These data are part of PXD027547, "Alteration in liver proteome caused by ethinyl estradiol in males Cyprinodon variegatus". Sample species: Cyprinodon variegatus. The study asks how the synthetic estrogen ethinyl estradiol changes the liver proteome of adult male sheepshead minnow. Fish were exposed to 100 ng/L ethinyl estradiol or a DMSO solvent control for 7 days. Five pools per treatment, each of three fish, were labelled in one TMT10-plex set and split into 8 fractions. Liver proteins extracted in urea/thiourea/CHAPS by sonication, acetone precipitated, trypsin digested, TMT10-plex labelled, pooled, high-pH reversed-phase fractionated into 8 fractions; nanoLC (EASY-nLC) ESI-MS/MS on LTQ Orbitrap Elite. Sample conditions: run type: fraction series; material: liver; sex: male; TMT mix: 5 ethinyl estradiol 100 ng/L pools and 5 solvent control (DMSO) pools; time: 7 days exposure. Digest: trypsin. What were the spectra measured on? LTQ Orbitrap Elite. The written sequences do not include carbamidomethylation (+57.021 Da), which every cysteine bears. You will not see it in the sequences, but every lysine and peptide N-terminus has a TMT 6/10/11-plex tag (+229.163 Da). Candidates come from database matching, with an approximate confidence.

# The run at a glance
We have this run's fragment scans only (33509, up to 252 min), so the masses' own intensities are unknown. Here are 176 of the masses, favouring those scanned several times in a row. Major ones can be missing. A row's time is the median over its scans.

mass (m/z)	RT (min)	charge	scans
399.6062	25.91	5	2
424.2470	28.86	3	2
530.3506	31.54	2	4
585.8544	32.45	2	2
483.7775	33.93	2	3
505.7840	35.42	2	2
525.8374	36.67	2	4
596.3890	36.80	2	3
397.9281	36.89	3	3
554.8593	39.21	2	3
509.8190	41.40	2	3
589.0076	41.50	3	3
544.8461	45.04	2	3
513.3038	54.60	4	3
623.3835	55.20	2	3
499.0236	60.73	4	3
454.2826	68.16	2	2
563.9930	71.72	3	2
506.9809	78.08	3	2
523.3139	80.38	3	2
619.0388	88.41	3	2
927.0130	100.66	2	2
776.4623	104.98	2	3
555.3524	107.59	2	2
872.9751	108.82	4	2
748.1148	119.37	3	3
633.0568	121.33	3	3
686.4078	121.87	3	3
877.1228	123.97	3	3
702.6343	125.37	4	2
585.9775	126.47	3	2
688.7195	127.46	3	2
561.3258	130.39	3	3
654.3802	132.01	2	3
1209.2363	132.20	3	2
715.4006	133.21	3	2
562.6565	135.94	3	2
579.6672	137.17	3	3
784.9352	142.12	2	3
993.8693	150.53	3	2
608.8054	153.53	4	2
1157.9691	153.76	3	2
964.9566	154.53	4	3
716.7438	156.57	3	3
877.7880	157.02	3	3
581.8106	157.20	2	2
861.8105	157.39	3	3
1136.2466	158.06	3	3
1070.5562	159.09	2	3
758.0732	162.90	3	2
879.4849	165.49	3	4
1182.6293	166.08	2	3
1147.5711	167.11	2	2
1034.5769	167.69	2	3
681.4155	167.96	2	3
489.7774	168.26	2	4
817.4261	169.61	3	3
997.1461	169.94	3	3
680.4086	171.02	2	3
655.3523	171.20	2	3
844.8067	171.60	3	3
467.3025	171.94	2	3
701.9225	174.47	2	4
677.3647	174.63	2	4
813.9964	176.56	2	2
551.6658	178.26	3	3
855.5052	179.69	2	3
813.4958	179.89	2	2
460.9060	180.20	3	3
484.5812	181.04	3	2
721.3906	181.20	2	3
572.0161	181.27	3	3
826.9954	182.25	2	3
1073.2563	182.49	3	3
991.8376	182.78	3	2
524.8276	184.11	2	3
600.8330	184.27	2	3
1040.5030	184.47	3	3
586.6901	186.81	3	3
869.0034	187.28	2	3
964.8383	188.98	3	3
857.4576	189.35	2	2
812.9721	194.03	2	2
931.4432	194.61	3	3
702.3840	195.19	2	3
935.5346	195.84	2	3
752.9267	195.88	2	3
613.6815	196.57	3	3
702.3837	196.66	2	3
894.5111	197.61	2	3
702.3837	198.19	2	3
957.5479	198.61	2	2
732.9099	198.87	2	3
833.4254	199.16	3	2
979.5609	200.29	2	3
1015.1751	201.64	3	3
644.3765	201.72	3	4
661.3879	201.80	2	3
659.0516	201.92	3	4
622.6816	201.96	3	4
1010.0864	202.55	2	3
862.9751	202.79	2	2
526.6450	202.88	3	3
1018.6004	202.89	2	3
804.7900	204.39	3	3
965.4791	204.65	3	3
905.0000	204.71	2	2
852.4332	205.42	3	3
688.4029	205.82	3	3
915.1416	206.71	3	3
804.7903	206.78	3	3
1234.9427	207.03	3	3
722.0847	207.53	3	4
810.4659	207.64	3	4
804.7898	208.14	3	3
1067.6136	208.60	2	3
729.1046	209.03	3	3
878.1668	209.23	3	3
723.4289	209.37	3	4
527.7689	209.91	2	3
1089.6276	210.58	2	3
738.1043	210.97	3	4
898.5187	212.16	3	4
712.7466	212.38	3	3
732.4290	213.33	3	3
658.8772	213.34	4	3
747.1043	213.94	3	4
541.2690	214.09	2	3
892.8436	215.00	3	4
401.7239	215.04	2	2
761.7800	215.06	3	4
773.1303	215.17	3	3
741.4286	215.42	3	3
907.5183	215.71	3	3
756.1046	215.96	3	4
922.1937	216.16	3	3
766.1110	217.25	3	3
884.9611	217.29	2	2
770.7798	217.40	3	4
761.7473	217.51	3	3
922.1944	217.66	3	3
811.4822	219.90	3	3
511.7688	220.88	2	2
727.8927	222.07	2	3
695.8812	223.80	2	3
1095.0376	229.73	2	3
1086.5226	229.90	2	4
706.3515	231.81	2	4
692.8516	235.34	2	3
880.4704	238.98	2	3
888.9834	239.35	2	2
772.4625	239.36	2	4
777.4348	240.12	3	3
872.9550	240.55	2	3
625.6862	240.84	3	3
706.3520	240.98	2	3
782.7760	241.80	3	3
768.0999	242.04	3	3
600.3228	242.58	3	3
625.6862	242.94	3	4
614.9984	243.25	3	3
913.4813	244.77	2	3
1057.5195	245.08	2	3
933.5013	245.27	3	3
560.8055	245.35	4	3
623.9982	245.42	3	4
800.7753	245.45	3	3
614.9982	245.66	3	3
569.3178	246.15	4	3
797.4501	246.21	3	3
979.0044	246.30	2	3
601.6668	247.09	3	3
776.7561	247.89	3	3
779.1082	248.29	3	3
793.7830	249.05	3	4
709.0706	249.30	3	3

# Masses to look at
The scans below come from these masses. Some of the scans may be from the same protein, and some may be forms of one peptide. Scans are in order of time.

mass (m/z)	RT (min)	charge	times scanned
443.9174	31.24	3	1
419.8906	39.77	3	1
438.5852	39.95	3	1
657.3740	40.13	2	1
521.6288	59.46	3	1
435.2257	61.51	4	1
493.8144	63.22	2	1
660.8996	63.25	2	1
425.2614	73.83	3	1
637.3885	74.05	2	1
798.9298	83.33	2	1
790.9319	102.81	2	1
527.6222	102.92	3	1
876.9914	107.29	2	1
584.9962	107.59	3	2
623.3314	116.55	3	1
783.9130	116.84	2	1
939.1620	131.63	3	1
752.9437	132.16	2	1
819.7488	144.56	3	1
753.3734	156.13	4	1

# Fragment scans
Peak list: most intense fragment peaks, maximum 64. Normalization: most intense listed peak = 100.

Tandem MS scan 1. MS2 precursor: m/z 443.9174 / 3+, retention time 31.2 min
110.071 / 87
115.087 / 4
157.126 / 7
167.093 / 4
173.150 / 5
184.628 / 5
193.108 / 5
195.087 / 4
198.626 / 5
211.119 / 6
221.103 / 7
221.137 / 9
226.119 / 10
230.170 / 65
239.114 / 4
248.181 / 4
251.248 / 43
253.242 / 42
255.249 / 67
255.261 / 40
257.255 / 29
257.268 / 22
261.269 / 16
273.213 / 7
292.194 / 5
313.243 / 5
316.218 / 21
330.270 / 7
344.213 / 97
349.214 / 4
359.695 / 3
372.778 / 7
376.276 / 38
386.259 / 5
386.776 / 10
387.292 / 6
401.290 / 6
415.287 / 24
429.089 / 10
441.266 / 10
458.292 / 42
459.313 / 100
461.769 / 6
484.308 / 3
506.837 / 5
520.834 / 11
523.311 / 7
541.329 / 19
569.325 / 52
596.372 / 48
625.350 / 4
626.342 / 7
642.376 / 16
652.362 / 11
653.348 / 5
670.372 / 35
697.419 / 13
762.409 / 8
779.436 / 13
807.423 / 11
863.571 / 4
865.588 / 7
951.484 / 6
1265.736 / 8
Sequence: NPQTHM[Oxidation]K
ID confidence: almost certain
From: Catalase (A0A3Q2EEA2)
Identified fragments:
H immonium: 110.071
cleaved tag: 230.170
a1+: 316.218
b1+: 344.213
y1+: 376.276
b2+: 441.266
y2-CH4SO+: 459.313
y2+: 523.311
a3+: 541.329
b3+: 569.325
y3-CH4SO+: 596.372
a4+: 642.376
b4-H2O+: 652.362
b4-NH3+: 653.348
b4+: 670.372
y4-CH4SO+: 697.419

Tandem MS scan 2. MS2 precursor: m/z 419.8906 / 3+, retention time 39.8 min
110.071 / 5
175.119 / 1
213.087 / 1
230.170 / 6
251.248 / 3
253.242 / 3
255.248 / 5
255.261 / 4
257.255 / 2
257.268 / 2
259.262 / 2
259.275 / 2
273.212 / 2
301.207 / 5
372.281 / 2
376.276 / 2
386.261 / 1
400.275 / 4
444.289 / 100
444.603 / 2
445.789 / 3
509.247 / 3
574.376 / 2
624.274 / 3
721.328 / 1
Sequence: AVHPDYGNR
ID confidence: almost certain
From: Catalase (A0A3Q2EEA2)
Identified fragments:
H immonium: 110.071
y1+: 175.119
cleaved tag: 230.170
a1+: 273.212
b1+: 301.207
a2+: 372.281
b2+: 400.275
y4+: 509.247
y5+: 624.274
y6+: 721.328

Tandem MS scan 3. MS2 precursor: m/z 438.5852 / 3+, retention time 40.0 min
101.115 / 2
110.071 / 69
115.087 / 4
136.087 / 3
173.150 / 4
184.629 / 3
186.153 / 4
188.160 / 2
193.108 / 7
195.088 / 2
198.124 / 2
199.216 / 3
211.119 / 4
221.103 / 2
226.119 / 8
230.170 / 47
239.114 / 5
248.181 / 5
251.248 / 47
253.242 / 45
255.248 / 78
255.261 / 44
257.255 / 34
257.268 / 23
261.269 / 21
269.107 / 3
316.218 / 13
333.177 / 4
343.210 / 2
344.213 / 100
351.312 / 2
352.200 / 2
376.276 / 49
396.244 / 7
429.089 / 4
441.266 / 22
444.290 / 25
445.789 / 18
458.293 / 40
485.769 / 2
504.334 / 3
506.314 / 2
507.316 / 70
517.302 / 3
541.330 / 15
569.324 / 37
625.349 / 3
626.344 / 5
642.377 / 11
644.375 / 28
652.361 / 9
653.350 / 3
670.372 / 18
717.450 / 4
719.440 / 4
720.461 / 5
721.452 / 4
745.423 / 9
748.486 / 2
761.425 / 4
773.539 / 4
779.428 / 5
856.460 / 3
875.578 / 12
Against scan 1, the neutral mass is about 16.00 Da lighter. Recurring here: scan 1's b1+, b2+, b3+, b4+ and y1+. Moved by the same mass: that scan's y2+ to 507.316.
Sequence: NPQTHMK
ID confidence: almost certain
From: Catalase (A0A3Q2EEA2)
Identified fragments:
H immonium: 110.071
int PQ-CO: 198.124
int TH-CO: 211.119
int TH-H2O: 221.103
int PQ: 226.119
cleaved tag: 230.170
int TH: 239.114
int HM: 269.107
a1+: 316.218
b1+: 344.213
y1+: 376.276
b2+: 441.266
y6++: 485.769
y2+: 507.316
a3+: 541.330
b3+: 569.324
a4+: 642.377
y3+: 644.375
b4-H2O+: 652.361
b4-NH3+: 653.350
b4+: 670.372
y4+: 745.423
y5-NH3+: 856.460

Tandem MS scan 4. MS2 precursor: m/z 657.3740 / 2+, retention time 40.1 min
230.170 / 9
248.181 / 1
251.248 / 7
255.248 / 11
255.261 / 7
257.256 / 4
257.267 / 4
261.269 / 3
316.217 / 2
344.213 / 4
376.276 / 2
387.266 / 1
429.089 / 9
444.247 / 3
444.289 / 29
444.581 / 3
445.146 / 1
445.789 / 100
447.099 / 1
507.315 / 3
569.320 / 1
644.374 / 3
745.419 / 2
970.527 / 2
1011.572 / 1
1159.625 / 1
Same neutral mass as scan 3, in a different charge state and at about the same time. The peaks in common include that scan's b1+, b3+, y1+, y2+, y3+ and y4+.
Sequence: NPQTHMK
ID confidence: highly likely
From: Catalase (A0A3Q2EEA2)
Identified fragments:
cleaved tag: 230.170
a1+: 316.217
b1+: 344.213
y1+: 376.276
y2+: 507.315
b3+: 569.320
y3+: 644.374
y4+: 745.419
y6+: 970.527

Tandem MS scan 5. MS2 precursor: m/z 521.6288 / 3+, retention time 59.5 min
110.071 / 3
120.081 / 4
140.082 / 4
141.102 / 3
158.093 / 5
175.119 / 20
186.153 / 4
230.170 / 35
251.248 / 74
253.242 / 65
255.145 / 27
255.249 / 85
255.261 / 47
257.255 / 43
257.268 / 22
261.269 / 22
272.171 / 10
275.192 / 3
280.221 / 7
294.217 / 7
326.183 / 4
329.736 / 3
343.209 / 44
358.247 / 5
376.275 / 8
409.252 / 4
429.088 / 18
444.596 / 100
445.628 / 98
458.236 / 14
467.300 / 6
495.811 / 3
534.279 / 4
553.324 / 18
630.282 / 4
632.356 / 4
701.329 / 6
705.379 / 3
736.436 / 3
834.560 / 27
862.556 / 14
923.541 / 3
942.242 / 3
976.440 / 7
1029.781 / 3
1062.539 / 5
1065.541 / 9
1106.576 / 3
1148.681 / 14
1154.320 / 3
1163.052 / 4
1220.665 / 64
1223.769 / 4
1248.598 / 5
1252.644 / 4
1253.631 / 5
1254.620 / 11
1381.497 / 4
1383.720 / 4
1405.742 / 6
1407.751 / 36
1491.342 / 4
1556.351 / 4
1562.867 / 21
Sequence: KAGFAGDDAPR
ID confidence: almost certain
From: Actin gamma 1 (ACTG1, A0A3Q2CCN4)
Identified fragments:
F immonium: 120.081
y1-NH3+: 158.093
y1+: 175.119
cleaved tag: 230.170
y2-NH3+: 255.145
y2+: 272.171
b1++: 294.217
y3-NH3+: 326.183
b2++: 329.736
y3+: 343.209
b3++: 358.247
y4+: 458.236
b5++: 467.300
b6++: 495.811
b7++: 553.324
y6+: 630.282
a4+: 834.560
b4+: 862.556
y10+: 976.440
b8+: 1220.665
prec+: 1562.867

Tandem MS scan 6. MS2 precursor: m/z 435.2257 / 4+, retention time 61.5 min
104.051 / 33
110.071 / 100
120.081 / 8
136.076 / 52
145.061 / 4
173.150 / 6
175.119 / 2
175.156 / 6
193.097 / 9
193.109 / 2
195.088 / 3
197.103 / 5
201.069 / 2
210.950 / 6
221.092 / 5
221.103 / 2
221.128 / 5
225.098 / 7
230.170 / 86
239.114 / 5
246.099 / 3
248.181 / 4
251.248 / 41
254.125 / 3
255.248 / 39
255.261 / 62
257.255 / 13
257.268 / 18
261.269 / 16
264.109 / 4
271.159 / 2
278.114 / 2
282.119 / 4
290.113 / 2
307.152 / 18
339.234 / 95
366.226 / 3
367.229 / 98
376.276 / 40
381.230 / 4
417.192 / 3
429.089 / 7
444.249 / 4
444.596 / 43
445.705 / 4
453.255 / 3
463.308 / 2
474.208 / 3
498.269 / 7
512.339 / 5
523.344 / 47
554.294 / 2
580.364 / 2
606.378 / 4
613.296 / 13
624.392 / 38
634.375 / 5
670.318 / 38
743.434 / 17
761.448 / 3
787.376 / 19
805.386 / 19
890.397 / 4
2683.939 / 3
Sequence: HMN[Deamidated]GYGSHTFK
ID confidence: almost certain
From: Catalase (A0A3Q2EEA2)
Identified fragments:
M immonium: 104.051
H immonium: 110.071
F immonium: 120.081
Y immonium: 136.076
int GS: 145.061
int GY-CO: 193.097
int SH-CO: 197.103
int GY: 221.092
int HT-H2O: 221.103
int SH: 225.098
cleaved tag: 230.170
int HT: 239.114
int GSH-H2O: 264.109
int GYG: 278.114
int GSH: 282.119
b3++: 307.152
a1+: 339.234
b1+: 367.229
y1+: 376.276
y4++: 381.230
b5++: 417.192
y6-H2O++: 444.249
b6++: 445.705
y6++: 453.255
b2+: 498.269
y2+: 523.344
y8-H2O++: 554.294
y3-H2O+: 606.378
b3+: 613.296
y3+: 624.392
b4+: 670.318
y4-H2O+: 743.434
y4+: 761.448
b6+: 890.397

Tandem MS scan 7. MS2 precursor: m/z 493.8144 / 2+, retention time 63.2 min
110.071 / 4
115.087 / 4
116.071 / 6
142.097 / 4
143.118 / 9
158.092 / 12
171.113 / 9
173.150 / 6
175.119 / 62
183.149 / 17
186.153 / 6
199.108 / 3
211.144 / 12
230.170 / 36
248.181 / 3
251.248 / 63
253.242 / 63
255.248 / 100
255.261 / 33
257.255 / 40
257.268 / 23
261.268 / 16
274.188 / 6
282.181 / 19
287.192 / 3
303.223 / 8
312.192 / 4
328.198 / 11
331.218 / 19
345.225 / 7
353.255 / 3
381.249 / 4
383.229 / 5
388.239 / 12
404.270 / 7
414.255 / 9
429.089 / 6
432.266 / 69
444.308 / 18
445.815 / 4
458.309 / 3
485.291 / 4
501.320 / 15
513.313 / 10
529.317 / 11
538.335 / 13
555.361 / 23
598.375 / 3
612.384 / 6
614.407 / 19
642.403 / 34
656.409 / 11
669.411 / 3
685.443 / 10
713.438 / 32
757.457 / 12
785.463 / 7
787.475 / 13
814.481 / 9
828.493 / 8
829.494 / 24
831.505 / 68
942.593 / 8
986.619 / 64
Sequence: TTPIAVR
ID confidence: almost certain
From: Catalase (A0A3Q2EEA2)
Identified fragments:
y1-NH3+: 158.092
y1+: 175.119
cleaved tag: 230.170
y2+: 274.188
int PIA: 282.181
a1+: 303.223
int TPI: 312.192
y3-NH3+: 328.198
b1+: 331.218
y3+: 345.225
int PIAV: 381.249
int TPIA: 383.229
a2+: 404.270
b2-H2O+: 414.255
b2+: 432.266
y4+: 458.309
a3+: 501.320
b3+: 529.317
y5-NH3+: 538.335
y5+: 555.361
a4+: 614.407
b4+: 642.403
y6+: 656.409
a5+: 685.443
b5+: 713.438
prec+: 986.619

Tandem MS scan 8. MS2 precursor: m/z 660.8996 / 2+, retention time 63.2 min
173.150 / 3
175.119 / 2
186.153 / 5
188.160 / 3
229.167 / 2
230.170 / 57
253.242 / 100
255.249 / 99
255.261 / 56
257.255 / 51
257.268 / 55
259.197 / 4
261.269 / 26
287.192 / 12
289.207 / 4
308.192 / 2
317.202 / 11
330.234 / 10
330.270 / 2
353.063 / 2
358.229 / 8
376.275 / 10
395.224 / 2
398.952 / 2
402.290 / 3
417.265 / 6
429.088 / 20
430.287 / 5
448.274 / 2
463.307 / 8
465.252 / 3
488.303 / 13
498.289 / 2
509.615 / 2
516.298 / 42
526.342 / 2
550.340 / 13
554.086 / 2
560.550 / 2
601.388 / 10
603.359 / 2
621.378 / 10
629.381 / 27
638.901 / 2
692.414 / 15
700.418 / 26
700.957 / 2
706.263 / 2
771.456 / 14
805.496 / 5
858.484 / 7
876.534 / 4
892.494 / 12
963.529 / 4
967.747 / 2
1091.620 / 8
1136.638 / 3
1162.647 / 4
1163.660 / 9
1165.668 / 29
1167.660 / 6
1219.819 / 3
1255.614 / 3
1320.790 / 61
Sequence: GASAIAASSK
ID confidence: almost certain
From: Catalase (A0A3Q2EEA2)
Identified fragments:
cleaved tag: 230.170
a1+: 259.197
b1+: 287.192
a2+: 330.234
b2+: 358.229
y1+: 376.275
a3+: 417.265
y2+: 463.307
a4+: 488.303
b4-H2O+: 498.289
b4+: 516.298
y3+: 550.340
a5+: 601.388
y4+: 621.378
b5+: 629.381
y5+: 692.414
b6+: 700.418
b7+: 771.456
y6+: 805.496
b8+: 858.484
y7+: 876.534
prec+: 1320.790

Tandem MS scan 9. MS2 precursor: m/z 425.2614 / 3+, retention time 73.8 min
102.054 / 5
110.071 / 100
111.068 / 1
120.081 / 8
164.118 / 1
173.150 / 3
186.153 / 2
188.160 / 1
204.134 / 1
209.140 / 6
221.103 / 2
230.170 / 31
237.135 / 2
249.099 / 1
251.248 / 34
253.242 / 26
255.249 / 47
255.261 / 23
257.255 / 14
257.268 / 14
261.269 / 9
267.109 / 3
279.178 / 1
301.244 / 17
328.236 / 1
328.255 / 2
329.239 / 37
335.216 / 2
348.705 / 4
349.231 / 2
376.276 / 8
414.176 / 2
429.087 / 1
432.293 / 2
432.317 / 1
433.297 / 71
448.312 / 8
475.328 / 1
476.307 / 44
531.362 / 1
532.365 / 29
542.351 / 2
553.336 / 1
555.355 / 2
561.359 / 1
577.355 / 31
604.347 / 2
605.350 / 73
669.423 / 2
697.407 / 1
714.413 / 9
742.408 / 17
Sequence: VFEHVGK
ID confidence: almost certain
From: Catalase (A0A3Q2EEA2)
Identified fragments:
E immonium: 102.054
H immonium: 110.071
F immonium: 120.081
int HV-CO: 209.140
cleaved tag: 230.170
int HV: 237.135
int EH-H2O: 249.099
int EH: 267.109
a1+: 301.244
b1+: 329.239
y4++: 335.216
y1+: 376.276
int FEH: 414.176
y2+: 433.297
a2+: 448.312
b2+: 476.307
y3+: 532.365
a3+: 577.355
b3+: 605.350
y4+: 669.423
a4+: 714.413
b4+: 742.408

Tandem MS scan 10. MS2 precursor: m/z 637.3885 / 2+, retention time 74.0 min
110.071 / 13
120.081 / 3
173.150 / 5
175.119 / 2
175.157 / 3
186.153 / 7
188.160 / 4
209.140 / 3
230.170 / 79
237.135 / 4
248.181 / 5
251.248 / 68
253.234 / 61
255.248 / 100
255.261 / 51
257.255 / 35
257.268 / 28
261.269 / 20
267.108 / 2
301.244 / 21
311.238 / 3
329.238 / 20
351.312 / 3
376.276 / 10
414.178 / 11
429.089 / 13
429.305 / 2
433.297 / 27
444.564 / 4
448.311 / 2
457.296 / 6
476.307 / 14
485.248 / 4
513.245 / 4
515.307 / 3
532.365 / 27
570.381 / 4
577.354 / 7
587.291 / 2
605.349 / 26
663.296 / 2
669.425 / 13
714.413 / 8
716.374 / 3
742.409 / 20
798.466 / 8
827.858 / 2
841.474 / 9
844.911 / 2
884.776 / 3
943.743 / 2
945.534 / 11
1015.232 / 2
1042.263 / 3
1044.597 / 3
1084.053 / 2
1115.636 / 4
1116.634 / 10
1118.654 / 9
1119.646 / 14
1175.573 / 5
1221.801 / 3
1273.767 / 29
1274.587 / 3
Same neutral mass as scan 9, at another charge and at about the same time. Shared peaks include scan 9's b1+, b2+, b3+, b4+, y1+, y2+, y3+ and y4+.
Sequence: VFEHVGK
ID confidence: almost certain
From: Catalase (A0A3Q2EEA2)
Identified fragments:
H immonium: 110.071
F immonium: 120.081
cleaved tag: 230.170
a1+: 301.244
b1+: 329.238
y1+: 376.276
int FEH: 414.178
y2+: 433.297
a2+: 448.311
b2+: 476.307
int FEHV: 513.245
y3+: 532.365
a3+: 577.354
b3+: 605.349
y4+: 669.425
a4+: 714.413
b4+: 742.409
y5+: 798.466
b5+: 841.474
y6+: 945.534
prec+: 1273.767

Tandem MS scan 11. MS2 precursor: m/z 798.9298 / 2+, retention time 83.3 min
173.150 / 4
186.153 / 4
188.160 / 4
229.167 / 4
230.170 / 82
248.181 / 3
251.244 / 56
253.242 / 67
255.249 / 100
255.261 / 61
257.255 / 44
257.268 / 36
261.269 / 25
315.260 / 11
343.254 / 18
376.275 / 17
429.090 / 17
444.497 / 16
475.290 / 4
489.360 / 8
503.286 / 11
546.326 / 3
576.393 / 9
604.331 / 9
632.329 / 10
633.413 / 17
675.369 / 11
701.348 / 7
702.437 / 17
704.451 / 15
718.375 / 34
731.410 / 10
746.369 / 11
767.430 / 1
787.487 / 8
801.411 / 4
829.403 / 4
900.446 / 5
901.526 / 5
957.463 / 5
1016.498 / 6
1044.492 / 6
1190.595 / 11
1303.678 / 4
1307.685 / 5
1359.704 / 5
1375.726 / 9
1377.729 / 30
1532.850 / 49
Sequence: LCENM[Oxidation]AGSLK
ID confidence: almost certain
From: Catalase (A0A3Q2EEA2)
Identified fragments:
cleaved tag: 230.170
a1+: 315.260
b1+: 343.254
y1+: 376.275
a2+: 475.290
y2+: 489.360
b2+: 503.286
y3+: 576.393
a3+: 604.331
b3+: 632.329
y4+: 633.413
y5+: 704.451
a4+: 718.375
b4+: 746.369
y6-CH4SO+: 787.487
b5-CH4SO+: 829.403
b6-CH4SO+: 900.446
y7-CH4SO+: 901.526
b7-CH4SO+: 957.463
b8-CH4SO+: 1044.492

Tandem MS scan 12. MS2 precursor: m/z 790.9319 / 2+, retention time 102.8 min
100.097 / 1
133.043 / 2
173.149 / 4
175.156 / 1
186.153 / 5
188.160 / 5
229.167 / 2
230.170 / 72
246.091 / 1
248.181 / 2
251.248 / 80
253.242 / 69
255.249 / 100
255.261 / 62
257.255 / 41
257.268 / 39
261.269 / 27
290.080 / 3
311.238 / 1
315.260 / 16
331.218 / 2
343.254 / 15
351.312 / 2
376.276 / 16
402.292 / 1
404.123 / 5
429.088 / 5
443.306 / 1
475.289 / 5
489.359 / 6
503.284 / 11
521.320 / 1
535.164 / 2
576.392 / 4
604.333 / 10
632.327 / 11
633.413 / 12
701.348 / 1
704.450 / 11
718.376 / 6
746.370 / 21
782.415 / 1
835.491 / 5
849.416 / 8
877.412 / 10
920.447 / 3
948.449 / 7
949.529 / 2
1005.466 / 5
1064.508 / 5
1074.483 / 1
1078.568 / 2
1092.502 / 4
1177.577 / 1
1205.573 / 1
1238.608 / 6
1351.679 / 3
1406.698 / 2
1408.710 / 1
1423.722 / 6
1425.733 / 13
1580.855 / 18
Relative to scan 11, this peptide measures about 16.00 Da lighter. The peaks in common include that scan's b2+, b3+, b4+, y1+, y2+, y3+, y4+ and y5+.
Sequence: LCENMAGSLK
ID confidence: almost certain
From: Catalase (A0A3Q2EEA2)
Identified fragments:
C(cam) immonium: 133.043
cleaved tag: 230.170
a1+: 315.260
b1+: 343.254
y1+: 376.276
int CEN: 404.123
a2+: 475.289
y2+: 489.359
b2+: 503.284
int CENM: 535.164
y3+: 576.392
a3+: 604.333
b3+: 632.327
y4+: 633.413
y5+: 704.450
a4+: 718.376
b4+: 746.370
prec-NH3++: 782.415
y6+: 835.491
a5+: 849.416
b5+: 877.412
a6+: 920.447
b6+: 948.449
y7+: 949.529
b7+: 1005.466
a8+: 1064.508
b8-H2O+: 1074.483
y8+: 1078.568
b8+: 1092.502
y9+: 1238.608
prec+: 1580.855

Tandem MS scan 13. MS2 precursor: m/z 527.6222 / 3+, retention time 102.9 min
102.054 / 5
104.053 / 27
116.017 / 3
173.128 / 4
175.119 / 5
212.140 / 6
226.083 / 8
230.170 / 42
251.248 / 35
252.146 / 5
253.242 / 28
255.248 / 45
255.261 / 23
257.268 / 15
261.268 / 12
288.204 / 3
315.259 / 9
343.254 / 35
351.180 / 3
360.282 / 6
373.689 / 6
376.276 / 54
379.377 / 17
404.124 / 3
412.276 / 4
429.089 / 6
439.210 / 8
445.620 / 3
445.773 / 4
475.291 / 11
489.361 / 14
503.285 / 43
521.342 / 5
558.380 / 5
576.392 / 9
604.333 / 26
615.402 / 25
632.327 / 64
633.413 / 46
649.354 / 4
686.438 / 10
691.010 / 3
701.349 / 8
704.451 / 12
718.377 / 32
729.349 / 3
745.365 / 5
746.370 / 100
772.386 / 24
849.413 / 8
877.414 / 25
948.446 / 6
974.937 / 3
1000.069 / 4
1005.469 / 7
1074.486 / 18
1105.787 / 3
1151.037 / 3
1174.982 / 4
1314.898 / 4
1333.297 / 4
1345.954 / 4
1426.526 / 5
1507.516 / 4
Same neutral mass as scan 12, in a different charge state and at about the same time. Recurring here: scan 12's b5+, b6+, b7+, y1+, y2+, y3+, y4+ and y5+.
Sequence: LCENMAGSLK
ID confidence: almost certain
From: Catalase (A0A3Q2EEA2)
Identified fragments:
E immonium: 102.054
M immonium: 104.053
cleaved tag: 230.170
a1+: 315.259
b1+: 343.254
y1+: 376.276
int CEN: 404.124
a2+: 475.291
y2+: 489.361
b2+: 503.285
y3-H2O+: 558.380
y3+: 576.392
a3+: 604.333
y4-H2O+: 615.402
b3+: 632.327
y4+: 633.413
y5-H2O+: 686.438
y5+: 704.451
a4+: 718.377
b4-NH3+: 729.349
b4+: 746.370
a5+: 849.413
b5+: 877.414
b6+: 948.446
b7+: 1005.469
b8-H2O+: 1074.486

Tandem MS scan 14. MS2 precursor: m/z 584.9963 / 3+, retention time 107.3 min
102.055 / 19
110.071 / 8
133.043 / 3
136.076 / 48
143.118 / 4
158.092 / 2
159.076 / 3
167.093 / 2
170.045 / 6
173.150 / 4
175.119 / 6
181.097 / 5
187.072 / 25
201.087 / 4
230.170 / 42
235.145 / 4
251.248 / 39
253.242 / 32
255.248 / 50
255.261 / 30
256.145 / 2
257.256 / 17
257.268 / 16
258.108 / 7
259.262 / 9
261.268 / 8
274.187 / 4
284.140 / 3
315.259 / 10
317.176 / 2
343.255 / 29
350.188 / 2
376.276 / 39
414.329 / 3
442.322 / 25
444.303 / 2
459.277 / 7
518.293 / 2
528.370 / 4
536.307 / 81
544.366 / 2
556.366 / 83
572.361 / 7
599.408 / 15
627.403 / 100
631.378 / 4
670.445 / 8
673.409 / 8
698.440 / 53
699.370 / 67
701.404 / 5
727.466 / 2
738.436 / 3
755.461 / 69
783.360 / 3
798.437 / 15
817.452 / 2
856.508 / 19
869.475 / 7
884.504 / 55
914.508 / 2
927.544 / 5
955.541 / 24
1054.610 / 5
Sequence: LVNAAGEAVYCK
ID confidence: almost certain
From: Catalase (A0A3Q2EEA2)
Identified fragments:
E immonium: 102.055
C(cam) immonium: 133.043
Y immonium: 136.076
int GE-CO: 159.076
int GE: 187.072
int EA: 201.087
cleaved tag: 230.170
int AGE: 258.108
a1+: 315.259
b1+: 343.255
y3++: 350.188
y1+: 376.276
a2+: 414.329
b2+: 442.322
a3+: 528.370
y2+: 536.307
b3+: 556.366
a4+: 599.408
b4+: 627.403
a5+: 670.445
b5+: 698.440
y3+: 699.370
a6+: 727.466
b6-NH3+: 738.436
b6+: 755.461
y4+: 798.437
a7+: 856.508
y5+: 869.475
b7+: 884.504
a8+: 927.544
b8+: 955.541
b9+: 1054.610
Likely also present: LTQEHPWLLTER [z=3] - y1+ 175.119, b2+ 444.303, y4+ 518.293, b3+ 572.361, y5+ 631.378, b4+ 701.404, y6+ 817.452, y7+ 914.508

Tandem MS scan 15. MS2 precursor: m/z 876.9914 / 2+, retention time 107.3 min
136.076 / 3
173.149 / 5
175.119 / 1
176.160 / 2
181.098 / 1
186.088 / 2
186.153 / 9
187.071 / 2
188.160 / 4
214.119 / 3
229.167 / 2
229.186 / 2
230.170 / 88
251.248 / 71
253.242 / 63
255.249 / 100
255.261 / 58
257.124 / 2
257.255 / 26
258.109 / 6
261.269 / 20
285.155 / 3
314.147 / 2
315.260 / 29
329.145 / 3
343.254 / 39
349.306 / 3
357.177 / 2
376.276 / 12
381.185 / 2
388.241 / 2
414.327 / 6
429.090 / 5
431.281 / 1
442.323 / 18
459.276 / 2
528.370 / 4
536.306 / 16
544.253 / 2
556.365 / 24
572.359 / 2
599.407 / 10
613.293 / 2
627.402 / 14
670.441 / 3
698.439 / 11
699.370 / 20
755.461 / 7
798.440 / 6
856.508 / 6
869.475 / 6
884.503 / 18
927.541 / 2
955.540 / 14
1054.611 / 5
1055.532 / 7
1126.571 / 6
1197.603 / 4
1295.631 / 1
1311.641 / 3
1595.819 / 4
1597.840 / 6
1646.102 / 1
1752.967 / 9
Same neutral mass as scan 14, in a different charge state and at about the same time. The peaks in common include that scan's b7+, b8+, b9+, y1+, y2+, y3+, y4+ and y5+.
Sequence: LVNAAGEAVYCK
ID confidence: almost certain
From: Catalase (A0A3Q2EEA2)
Identified fragments:
Y immonium: 136.076
cleaved tag: 230.170
int NAA: 257.124
int AGE: 258.109
int VNA: 285.155
int NAAG: 314.147
a1+: 315.260
int AAGE: 329.145
b1+: 343.254
int GEAV: 357.177
y1+: 376.276
a2+: 414.327
b2+: 442.323
a3+: 528.370
y2+: 536.306
b3+: 556.365
a4+: 599.407
b4+: 627.402
a5+: 670.441
b5+: 698.439
y3+: 699.370
b6+: 755.461
y4+: 798.440
a7+: 856.508
y5+: 869.475
b7+: 884.503
a8+: 927.541
b8+: 955.540
b9+: 1054.611
y7+: 1055.532
y8+: 1126.571
y9+: 1197.603
prec+: 1752.967

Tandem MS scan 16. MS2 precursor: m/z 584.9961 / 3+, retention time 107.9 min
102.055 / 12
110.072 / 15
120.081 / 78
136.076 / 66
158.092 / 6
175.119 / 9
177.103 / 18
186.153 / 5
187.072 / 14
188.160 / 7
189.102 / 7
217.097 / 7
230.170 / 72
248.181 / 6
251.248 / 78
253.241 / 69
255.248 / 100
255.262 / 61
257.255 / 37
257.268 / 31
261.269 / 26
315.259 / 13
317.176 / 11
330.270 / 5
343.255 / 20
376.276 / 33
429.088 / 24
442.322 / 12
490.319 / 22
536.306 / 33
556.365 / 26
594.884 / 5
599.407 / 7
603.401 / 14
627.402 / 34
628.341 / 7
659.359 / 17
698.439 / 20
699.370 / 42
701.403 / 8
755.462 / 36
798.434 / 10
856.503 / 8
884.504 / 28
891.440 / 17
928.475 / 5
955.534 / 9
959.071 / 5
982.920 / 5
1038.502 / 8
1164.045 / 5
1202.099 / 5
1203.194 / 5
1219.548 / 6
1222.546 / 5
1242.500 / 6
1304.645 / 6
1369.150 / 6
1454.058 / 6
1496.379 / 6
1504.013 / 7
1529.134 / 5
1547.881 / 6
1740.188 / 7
The same precursor as scan 14. Shared peaks include that scan's b5+, b6+, b7+, b8+, y1+, y2+, y3+ and y4+.
Sequence: LVNAAGEAVYCK
ID confidence: almost certain
From: Catalase (A0A3Q2EEA2)
Identified fragments:
E immonium: 102.055
Y immonium: 136.076
cleaved tag: 230.170
a1+: 315.259
b1+: 343.255
y1+: 376.276
b2+: 442.322
y2+: 536.306
b3+: 556.365
a4+: 599.407
b4+: 627.402
b5+: 698.439
y3+: 699.370
b6+: 755.462
y4+: 798.434
a7+: 856.503
b7+: 884.504
b8+: 955.534

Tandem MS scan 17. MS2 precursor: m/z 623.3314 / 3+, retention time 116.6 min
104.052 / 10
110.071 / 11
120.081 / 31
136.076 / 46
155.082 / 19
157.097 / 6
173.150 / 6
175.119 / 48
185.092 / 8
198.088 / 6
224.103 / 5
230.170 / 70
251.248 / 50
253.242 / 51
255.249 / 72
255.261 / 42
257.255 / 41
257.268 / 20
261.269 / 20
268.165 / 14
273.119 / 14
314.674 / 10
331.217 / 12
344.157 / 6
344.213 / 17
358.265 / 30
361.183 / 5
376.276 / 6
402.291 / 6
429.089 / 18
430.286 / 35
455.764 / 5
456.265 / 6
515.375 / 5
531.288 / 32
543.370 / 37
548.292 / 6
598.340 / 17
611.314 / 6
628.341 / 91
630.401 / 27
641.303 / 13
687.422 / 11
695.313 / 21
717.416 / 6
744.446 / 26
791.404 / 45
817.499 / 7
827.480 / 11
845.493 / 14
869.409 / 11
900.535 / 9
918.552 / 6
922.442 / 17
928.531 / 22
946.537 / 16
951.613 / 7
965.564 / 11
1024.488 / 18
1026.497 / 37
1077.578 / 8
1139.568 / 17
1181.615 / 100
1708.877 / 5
Sequence: TVLSGGTTMYPGIADR
ID confidence: almost certain
From: Actin gamma 1 (ACTG1, A0A3Q2CCN4)
Identified fragments:
M immonium: 104.052
Y immonium: 136.076
int PG: 155.082
y1+: 175.119
cleaved tag: 230.170
int PGI: 268.165
y2-NH3+: 273.119
y6++: 314.674
b1+: 331.217
y3-NH3+: 344.157
y3+: 361.183
a2+: 402.291
b2+: 430.286
a3+: 515.375
y5+: 531.288
b3+: 543.370
y6-NH3+: 611.314
y6+: 628.341
b4+: 630.401
b5+: 687.422
b6+: 744.446
y7+: 791.404
a7+: 817.499
b7-H2O+: 827.480
b7+: 845.493
y8+: 922.442
b8-H2O+: 928.531
b8+: 946.537
b9+: 1077.578

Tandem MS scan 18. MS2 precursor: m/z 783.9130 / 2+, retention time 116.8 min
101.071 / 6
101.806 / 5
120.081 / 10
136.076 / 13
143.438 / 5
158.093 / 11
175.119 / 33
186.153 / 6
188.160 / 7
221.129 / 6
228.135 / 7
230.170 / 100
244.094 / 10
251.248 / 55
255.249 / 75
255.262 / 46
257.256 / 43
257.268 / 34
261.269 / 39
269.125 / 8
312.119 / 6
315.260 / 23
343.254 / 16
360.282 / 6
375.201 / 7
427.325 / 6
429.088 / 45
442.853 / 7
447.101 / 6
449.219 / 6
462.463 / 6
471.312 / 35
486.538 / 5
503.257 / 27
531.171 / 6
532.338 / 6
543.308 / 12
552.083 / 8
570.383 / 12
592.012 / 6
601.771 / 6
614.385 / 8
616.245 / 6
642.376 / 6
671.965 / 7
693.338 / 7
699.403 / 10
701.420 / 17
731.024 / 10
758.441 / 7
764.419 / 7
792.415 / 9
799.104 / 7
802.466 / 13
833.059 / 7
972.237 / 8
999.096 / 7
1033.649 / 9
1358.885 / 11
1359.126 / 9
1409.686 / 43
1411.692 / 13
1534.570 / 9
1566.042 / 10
Sequence: IQVMTFDQAER
ID confidence: almost certain
From: Catalase (A0A3Q2EEA2)
Identified fragments:
Q immonium: 101.071
F immonium: 120.081
y1-NH3+: 158.093
y1+: 175.119
cleaved tag: 230.170
a1+: 315.260
b1+: 343.254
y3+: 375.201
b2+: 471.312
y4+: 503.257
b3+: 570.383
b4+: 701.420
b5+: 802.466

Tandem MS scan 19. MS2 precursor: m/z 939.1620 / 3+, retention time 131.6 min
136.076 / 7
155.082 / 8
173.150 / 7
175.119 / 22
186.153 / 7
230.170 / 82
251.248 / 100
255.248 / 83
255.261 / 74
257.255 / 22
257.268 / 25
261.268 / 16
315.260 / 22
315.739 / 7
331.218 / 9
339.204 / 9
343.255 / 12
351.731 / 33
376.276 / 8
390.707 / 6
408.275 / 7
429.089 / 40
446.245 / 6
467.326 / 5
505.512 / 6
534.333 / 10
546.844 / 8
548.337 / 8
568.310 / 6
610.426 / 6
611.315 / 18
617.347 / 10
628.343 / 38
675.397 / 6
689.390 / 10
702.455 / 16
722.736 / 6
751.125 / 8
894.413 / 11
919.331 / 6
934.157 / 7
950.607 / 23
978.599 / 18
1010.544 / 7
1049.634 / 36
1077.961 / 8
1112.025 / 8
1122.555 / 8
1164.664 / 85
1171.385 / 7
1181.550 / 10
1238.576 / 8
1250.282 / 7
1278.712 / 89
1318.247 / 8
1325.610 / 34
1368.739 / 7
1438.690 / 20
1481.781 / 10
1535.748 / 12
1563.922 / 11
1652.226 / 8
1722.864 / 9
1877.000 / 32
Sequence: KDLYAN[Deamidated]NVLSGGTTMYPGIADR
ID confidence: highly likely
Alternatives: KDLYANN[Deamidated]VLSGGTTMYPGIADR (less likely)
From: a variant or close relative of Actin gamma 1 (ACTG1, A0A3Q2CCN4)
Identified fragments (first sequence):
Y immonium: 136.076
y1+: 175.119
cleaved tag: 230.170
int PGIA: 339.204
b2++: 351.731
b3++: 408.275
y6-NH3+: 611.315
y6+: 628.343
b8++: 689.390
b2+: 702.455
a4+: 950.607
b4+: 978.599
b5+: 1049.634
b6+: 1164.664
y11+: 1181.550
y12+: 1238.576
b7+: 1278.712
y13+: 1325.610
y14+: 1438.690
b14-NH3+: 1877.000

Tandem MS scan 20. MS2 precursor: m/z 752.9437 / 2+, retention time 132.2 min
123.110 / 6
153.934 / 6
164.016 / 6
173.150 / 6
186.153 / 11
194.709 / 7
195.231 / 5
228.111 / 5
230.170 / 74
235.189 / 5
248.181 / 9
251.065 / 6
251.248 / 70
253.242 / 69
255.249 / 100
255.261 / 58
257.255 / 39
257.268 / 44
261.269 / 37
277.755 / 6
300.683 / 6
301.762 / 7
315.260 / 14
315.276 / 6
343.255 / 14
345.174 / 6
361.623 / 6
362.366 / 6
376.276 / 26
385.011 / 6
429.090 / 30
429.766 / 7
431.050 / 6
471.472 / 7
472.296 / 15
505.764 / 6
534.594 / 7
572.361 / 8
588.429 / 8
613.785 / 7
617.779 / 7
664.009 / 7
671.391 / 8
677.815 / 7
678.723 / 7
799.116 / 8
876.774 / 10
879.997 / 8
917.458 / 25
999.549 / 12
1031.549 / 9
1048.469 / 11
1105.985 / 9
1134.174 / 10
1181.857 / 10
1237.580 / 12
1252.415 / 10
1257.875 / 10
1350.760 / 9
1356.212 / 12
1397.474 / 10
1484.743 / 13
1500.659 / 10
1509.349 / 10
Sequence: IEQAMDLVK
ID confidence: about even
From: TSC22 domain family protein 1 (TSC22D1, A0A3Q2E8S4), if the peptide is right
Identified fragments:
cleaved tag: 230.170
a1+: 315.260
b1+: 343.255
y1+: 376.276
b2+: 472.296
a3+: 572.361
y3+: 588.429
b4+: 671.391
b6+: 917.458

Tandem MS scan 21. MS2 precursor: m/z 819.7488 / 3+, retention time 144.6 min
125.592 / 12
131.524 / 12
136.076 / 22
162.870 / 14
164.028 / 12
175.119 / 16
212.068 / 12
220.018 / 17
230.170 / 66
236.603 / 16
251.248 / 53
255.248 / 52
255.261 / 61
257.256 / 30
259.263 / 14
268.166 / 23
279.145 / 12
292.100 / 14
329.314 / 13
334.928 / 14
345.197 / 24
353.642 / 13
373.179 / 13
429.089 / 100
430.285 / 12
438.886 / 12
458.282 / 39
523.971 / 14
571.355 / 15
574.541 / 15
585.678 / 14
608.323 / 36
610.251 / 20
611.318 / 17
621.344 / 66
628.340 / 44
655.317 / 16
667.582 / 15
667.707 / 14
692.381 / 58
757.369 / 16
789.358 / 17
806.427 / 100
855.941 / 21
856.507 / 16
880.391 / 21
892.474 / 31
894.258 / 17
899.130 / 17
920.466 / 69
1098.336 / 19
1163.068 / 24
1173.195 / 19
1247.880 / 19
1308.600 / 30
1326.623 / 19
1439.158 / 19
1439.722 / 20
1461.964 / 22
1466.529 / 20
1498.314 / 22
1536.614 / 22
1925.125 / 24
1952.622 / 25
Against scan 19, the neutral mass is about 358.24 Da lighter. Shared peaks include that scan's y1+ and y6+. Moved by the same mass: that scan's b6+ to 806.427 (b5+ here), b7+ to 920.466 (b6+ here).
Sequence: DLYANNVLSGGTTMYPGIADR
ID confidence: highly likely
From: a variant or close relative of Actin gamma 1 (ACTG1, A0A3Q2CCN4)
Identified fragments:
Y immonium: 136.076
y1+: 175.119
cleaved tag: 230.170
int PGI: 268.166
b1+: 345.197
a2+: 430.285
b2+: 458.282
y6-NH3+: 611.318
b3+: 621.344
y6+: 628.340
b4+: 692.381
b5+: 806.427
a6+: 892.474
b6+: 920.466
y13-NH3+: 1308.600

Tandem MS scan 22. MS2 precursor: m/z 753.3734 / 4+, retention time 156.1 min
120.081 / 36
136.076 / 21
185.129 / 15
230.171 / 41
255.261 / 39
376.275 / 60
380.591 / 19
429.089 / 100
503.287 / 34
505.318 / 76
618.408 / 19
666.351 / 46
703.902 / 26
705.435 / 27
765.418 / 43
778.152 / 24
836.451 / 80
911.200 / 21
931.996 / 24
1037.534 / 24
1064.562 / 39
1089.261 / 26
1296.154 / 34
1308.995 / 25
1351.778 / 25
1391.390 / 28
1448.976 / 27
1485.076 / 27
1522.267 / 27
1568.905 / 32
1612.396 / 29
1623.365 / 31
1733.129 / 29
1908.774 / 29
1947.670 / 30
Sequence: unknown

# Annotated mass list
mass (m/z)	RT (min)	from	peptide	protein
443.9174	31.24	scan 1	NPQTHM[Oxidation]K	Catalase (A0A3Q2EEA2)
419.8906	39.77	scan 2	AVHPDYGNR	Catalase (A0A3Q2EEA2)
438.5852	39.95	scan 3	NPQTHMK	Catalase (A0A3Q2EEA2)
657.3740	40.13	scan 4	NPQTHMK	Catalase (A0A3Q2EEA2)
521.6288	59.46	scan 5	KAGFAGDDAPR	ACTG1
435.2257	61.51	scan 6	HMN[Deamidated]GYGSHTFK	Catalase (A0A3Q2EEA2)
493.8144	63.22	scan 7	TTPIAVR	Catalase (A0A3Q2EEA2)
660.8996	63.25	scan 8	GASAIAASSK	Catalase (A0A3Q2EEA2)
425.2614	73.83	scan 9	VFEHVGK	Catalase (A0A3Q2EEA2)
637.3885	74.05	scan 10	VFEHVGK	Catalase (A0A3Q2EEA2)
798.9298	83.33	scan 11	LCENM[Oxidation]AGSLK	Catalase (A0A3Q2EEA2)
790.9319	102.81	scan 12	LCENMAGSLK	Catalase (A0A3Q2EEA2)
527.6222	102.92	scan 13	LCENMAGSLK	Catalase (A0A3Q2EEA2)
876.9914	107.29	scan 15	LVNAAGEAVYCK	Catalase (A0A3Q2EEA2)
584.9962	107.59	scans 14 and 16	LVNAAGEAVYCK	Catalase (A0A3Q2EEA2)
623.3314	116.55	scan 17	TVLSGGTTMYPGIADR	ACTG1
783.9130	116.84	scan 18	IQVMTFDQAER	Catalase (A0A3Q2EEA2)
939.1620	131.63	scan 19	KDLYAN[Deamidated]NVLSGGTTMYPGIADR (site uncertain)	a variant or close relative of ACTG1
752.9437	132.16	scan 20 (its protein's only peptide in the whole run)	IEQAMDLVK (uncertain)	TSC22D1, if the peptide is right (rests on one peptide)
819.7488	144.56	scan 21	DLYANNVLSGGTTMYPGIADR	a variant or close relative of ACTG1
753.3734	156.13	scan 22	no label	-

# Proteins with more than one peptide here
- Scans 1, 2, 3, 4, 6, 7, 8, 9, 10, 11, 12, 13, 14, 15, 16 and 18: 9 peptides of Catalase (A0A3Q2EEA2). These scans cover residues 99-112, 171-177, 211-233, 281-291, 459-468, 484-492 and 517-526 of its 527 residues.
- Scans 5, 17, 19 and 21: 4 peptides of Actin gamma 1 (ACTG1, A0A3Q2CCN4) or of its close relatives.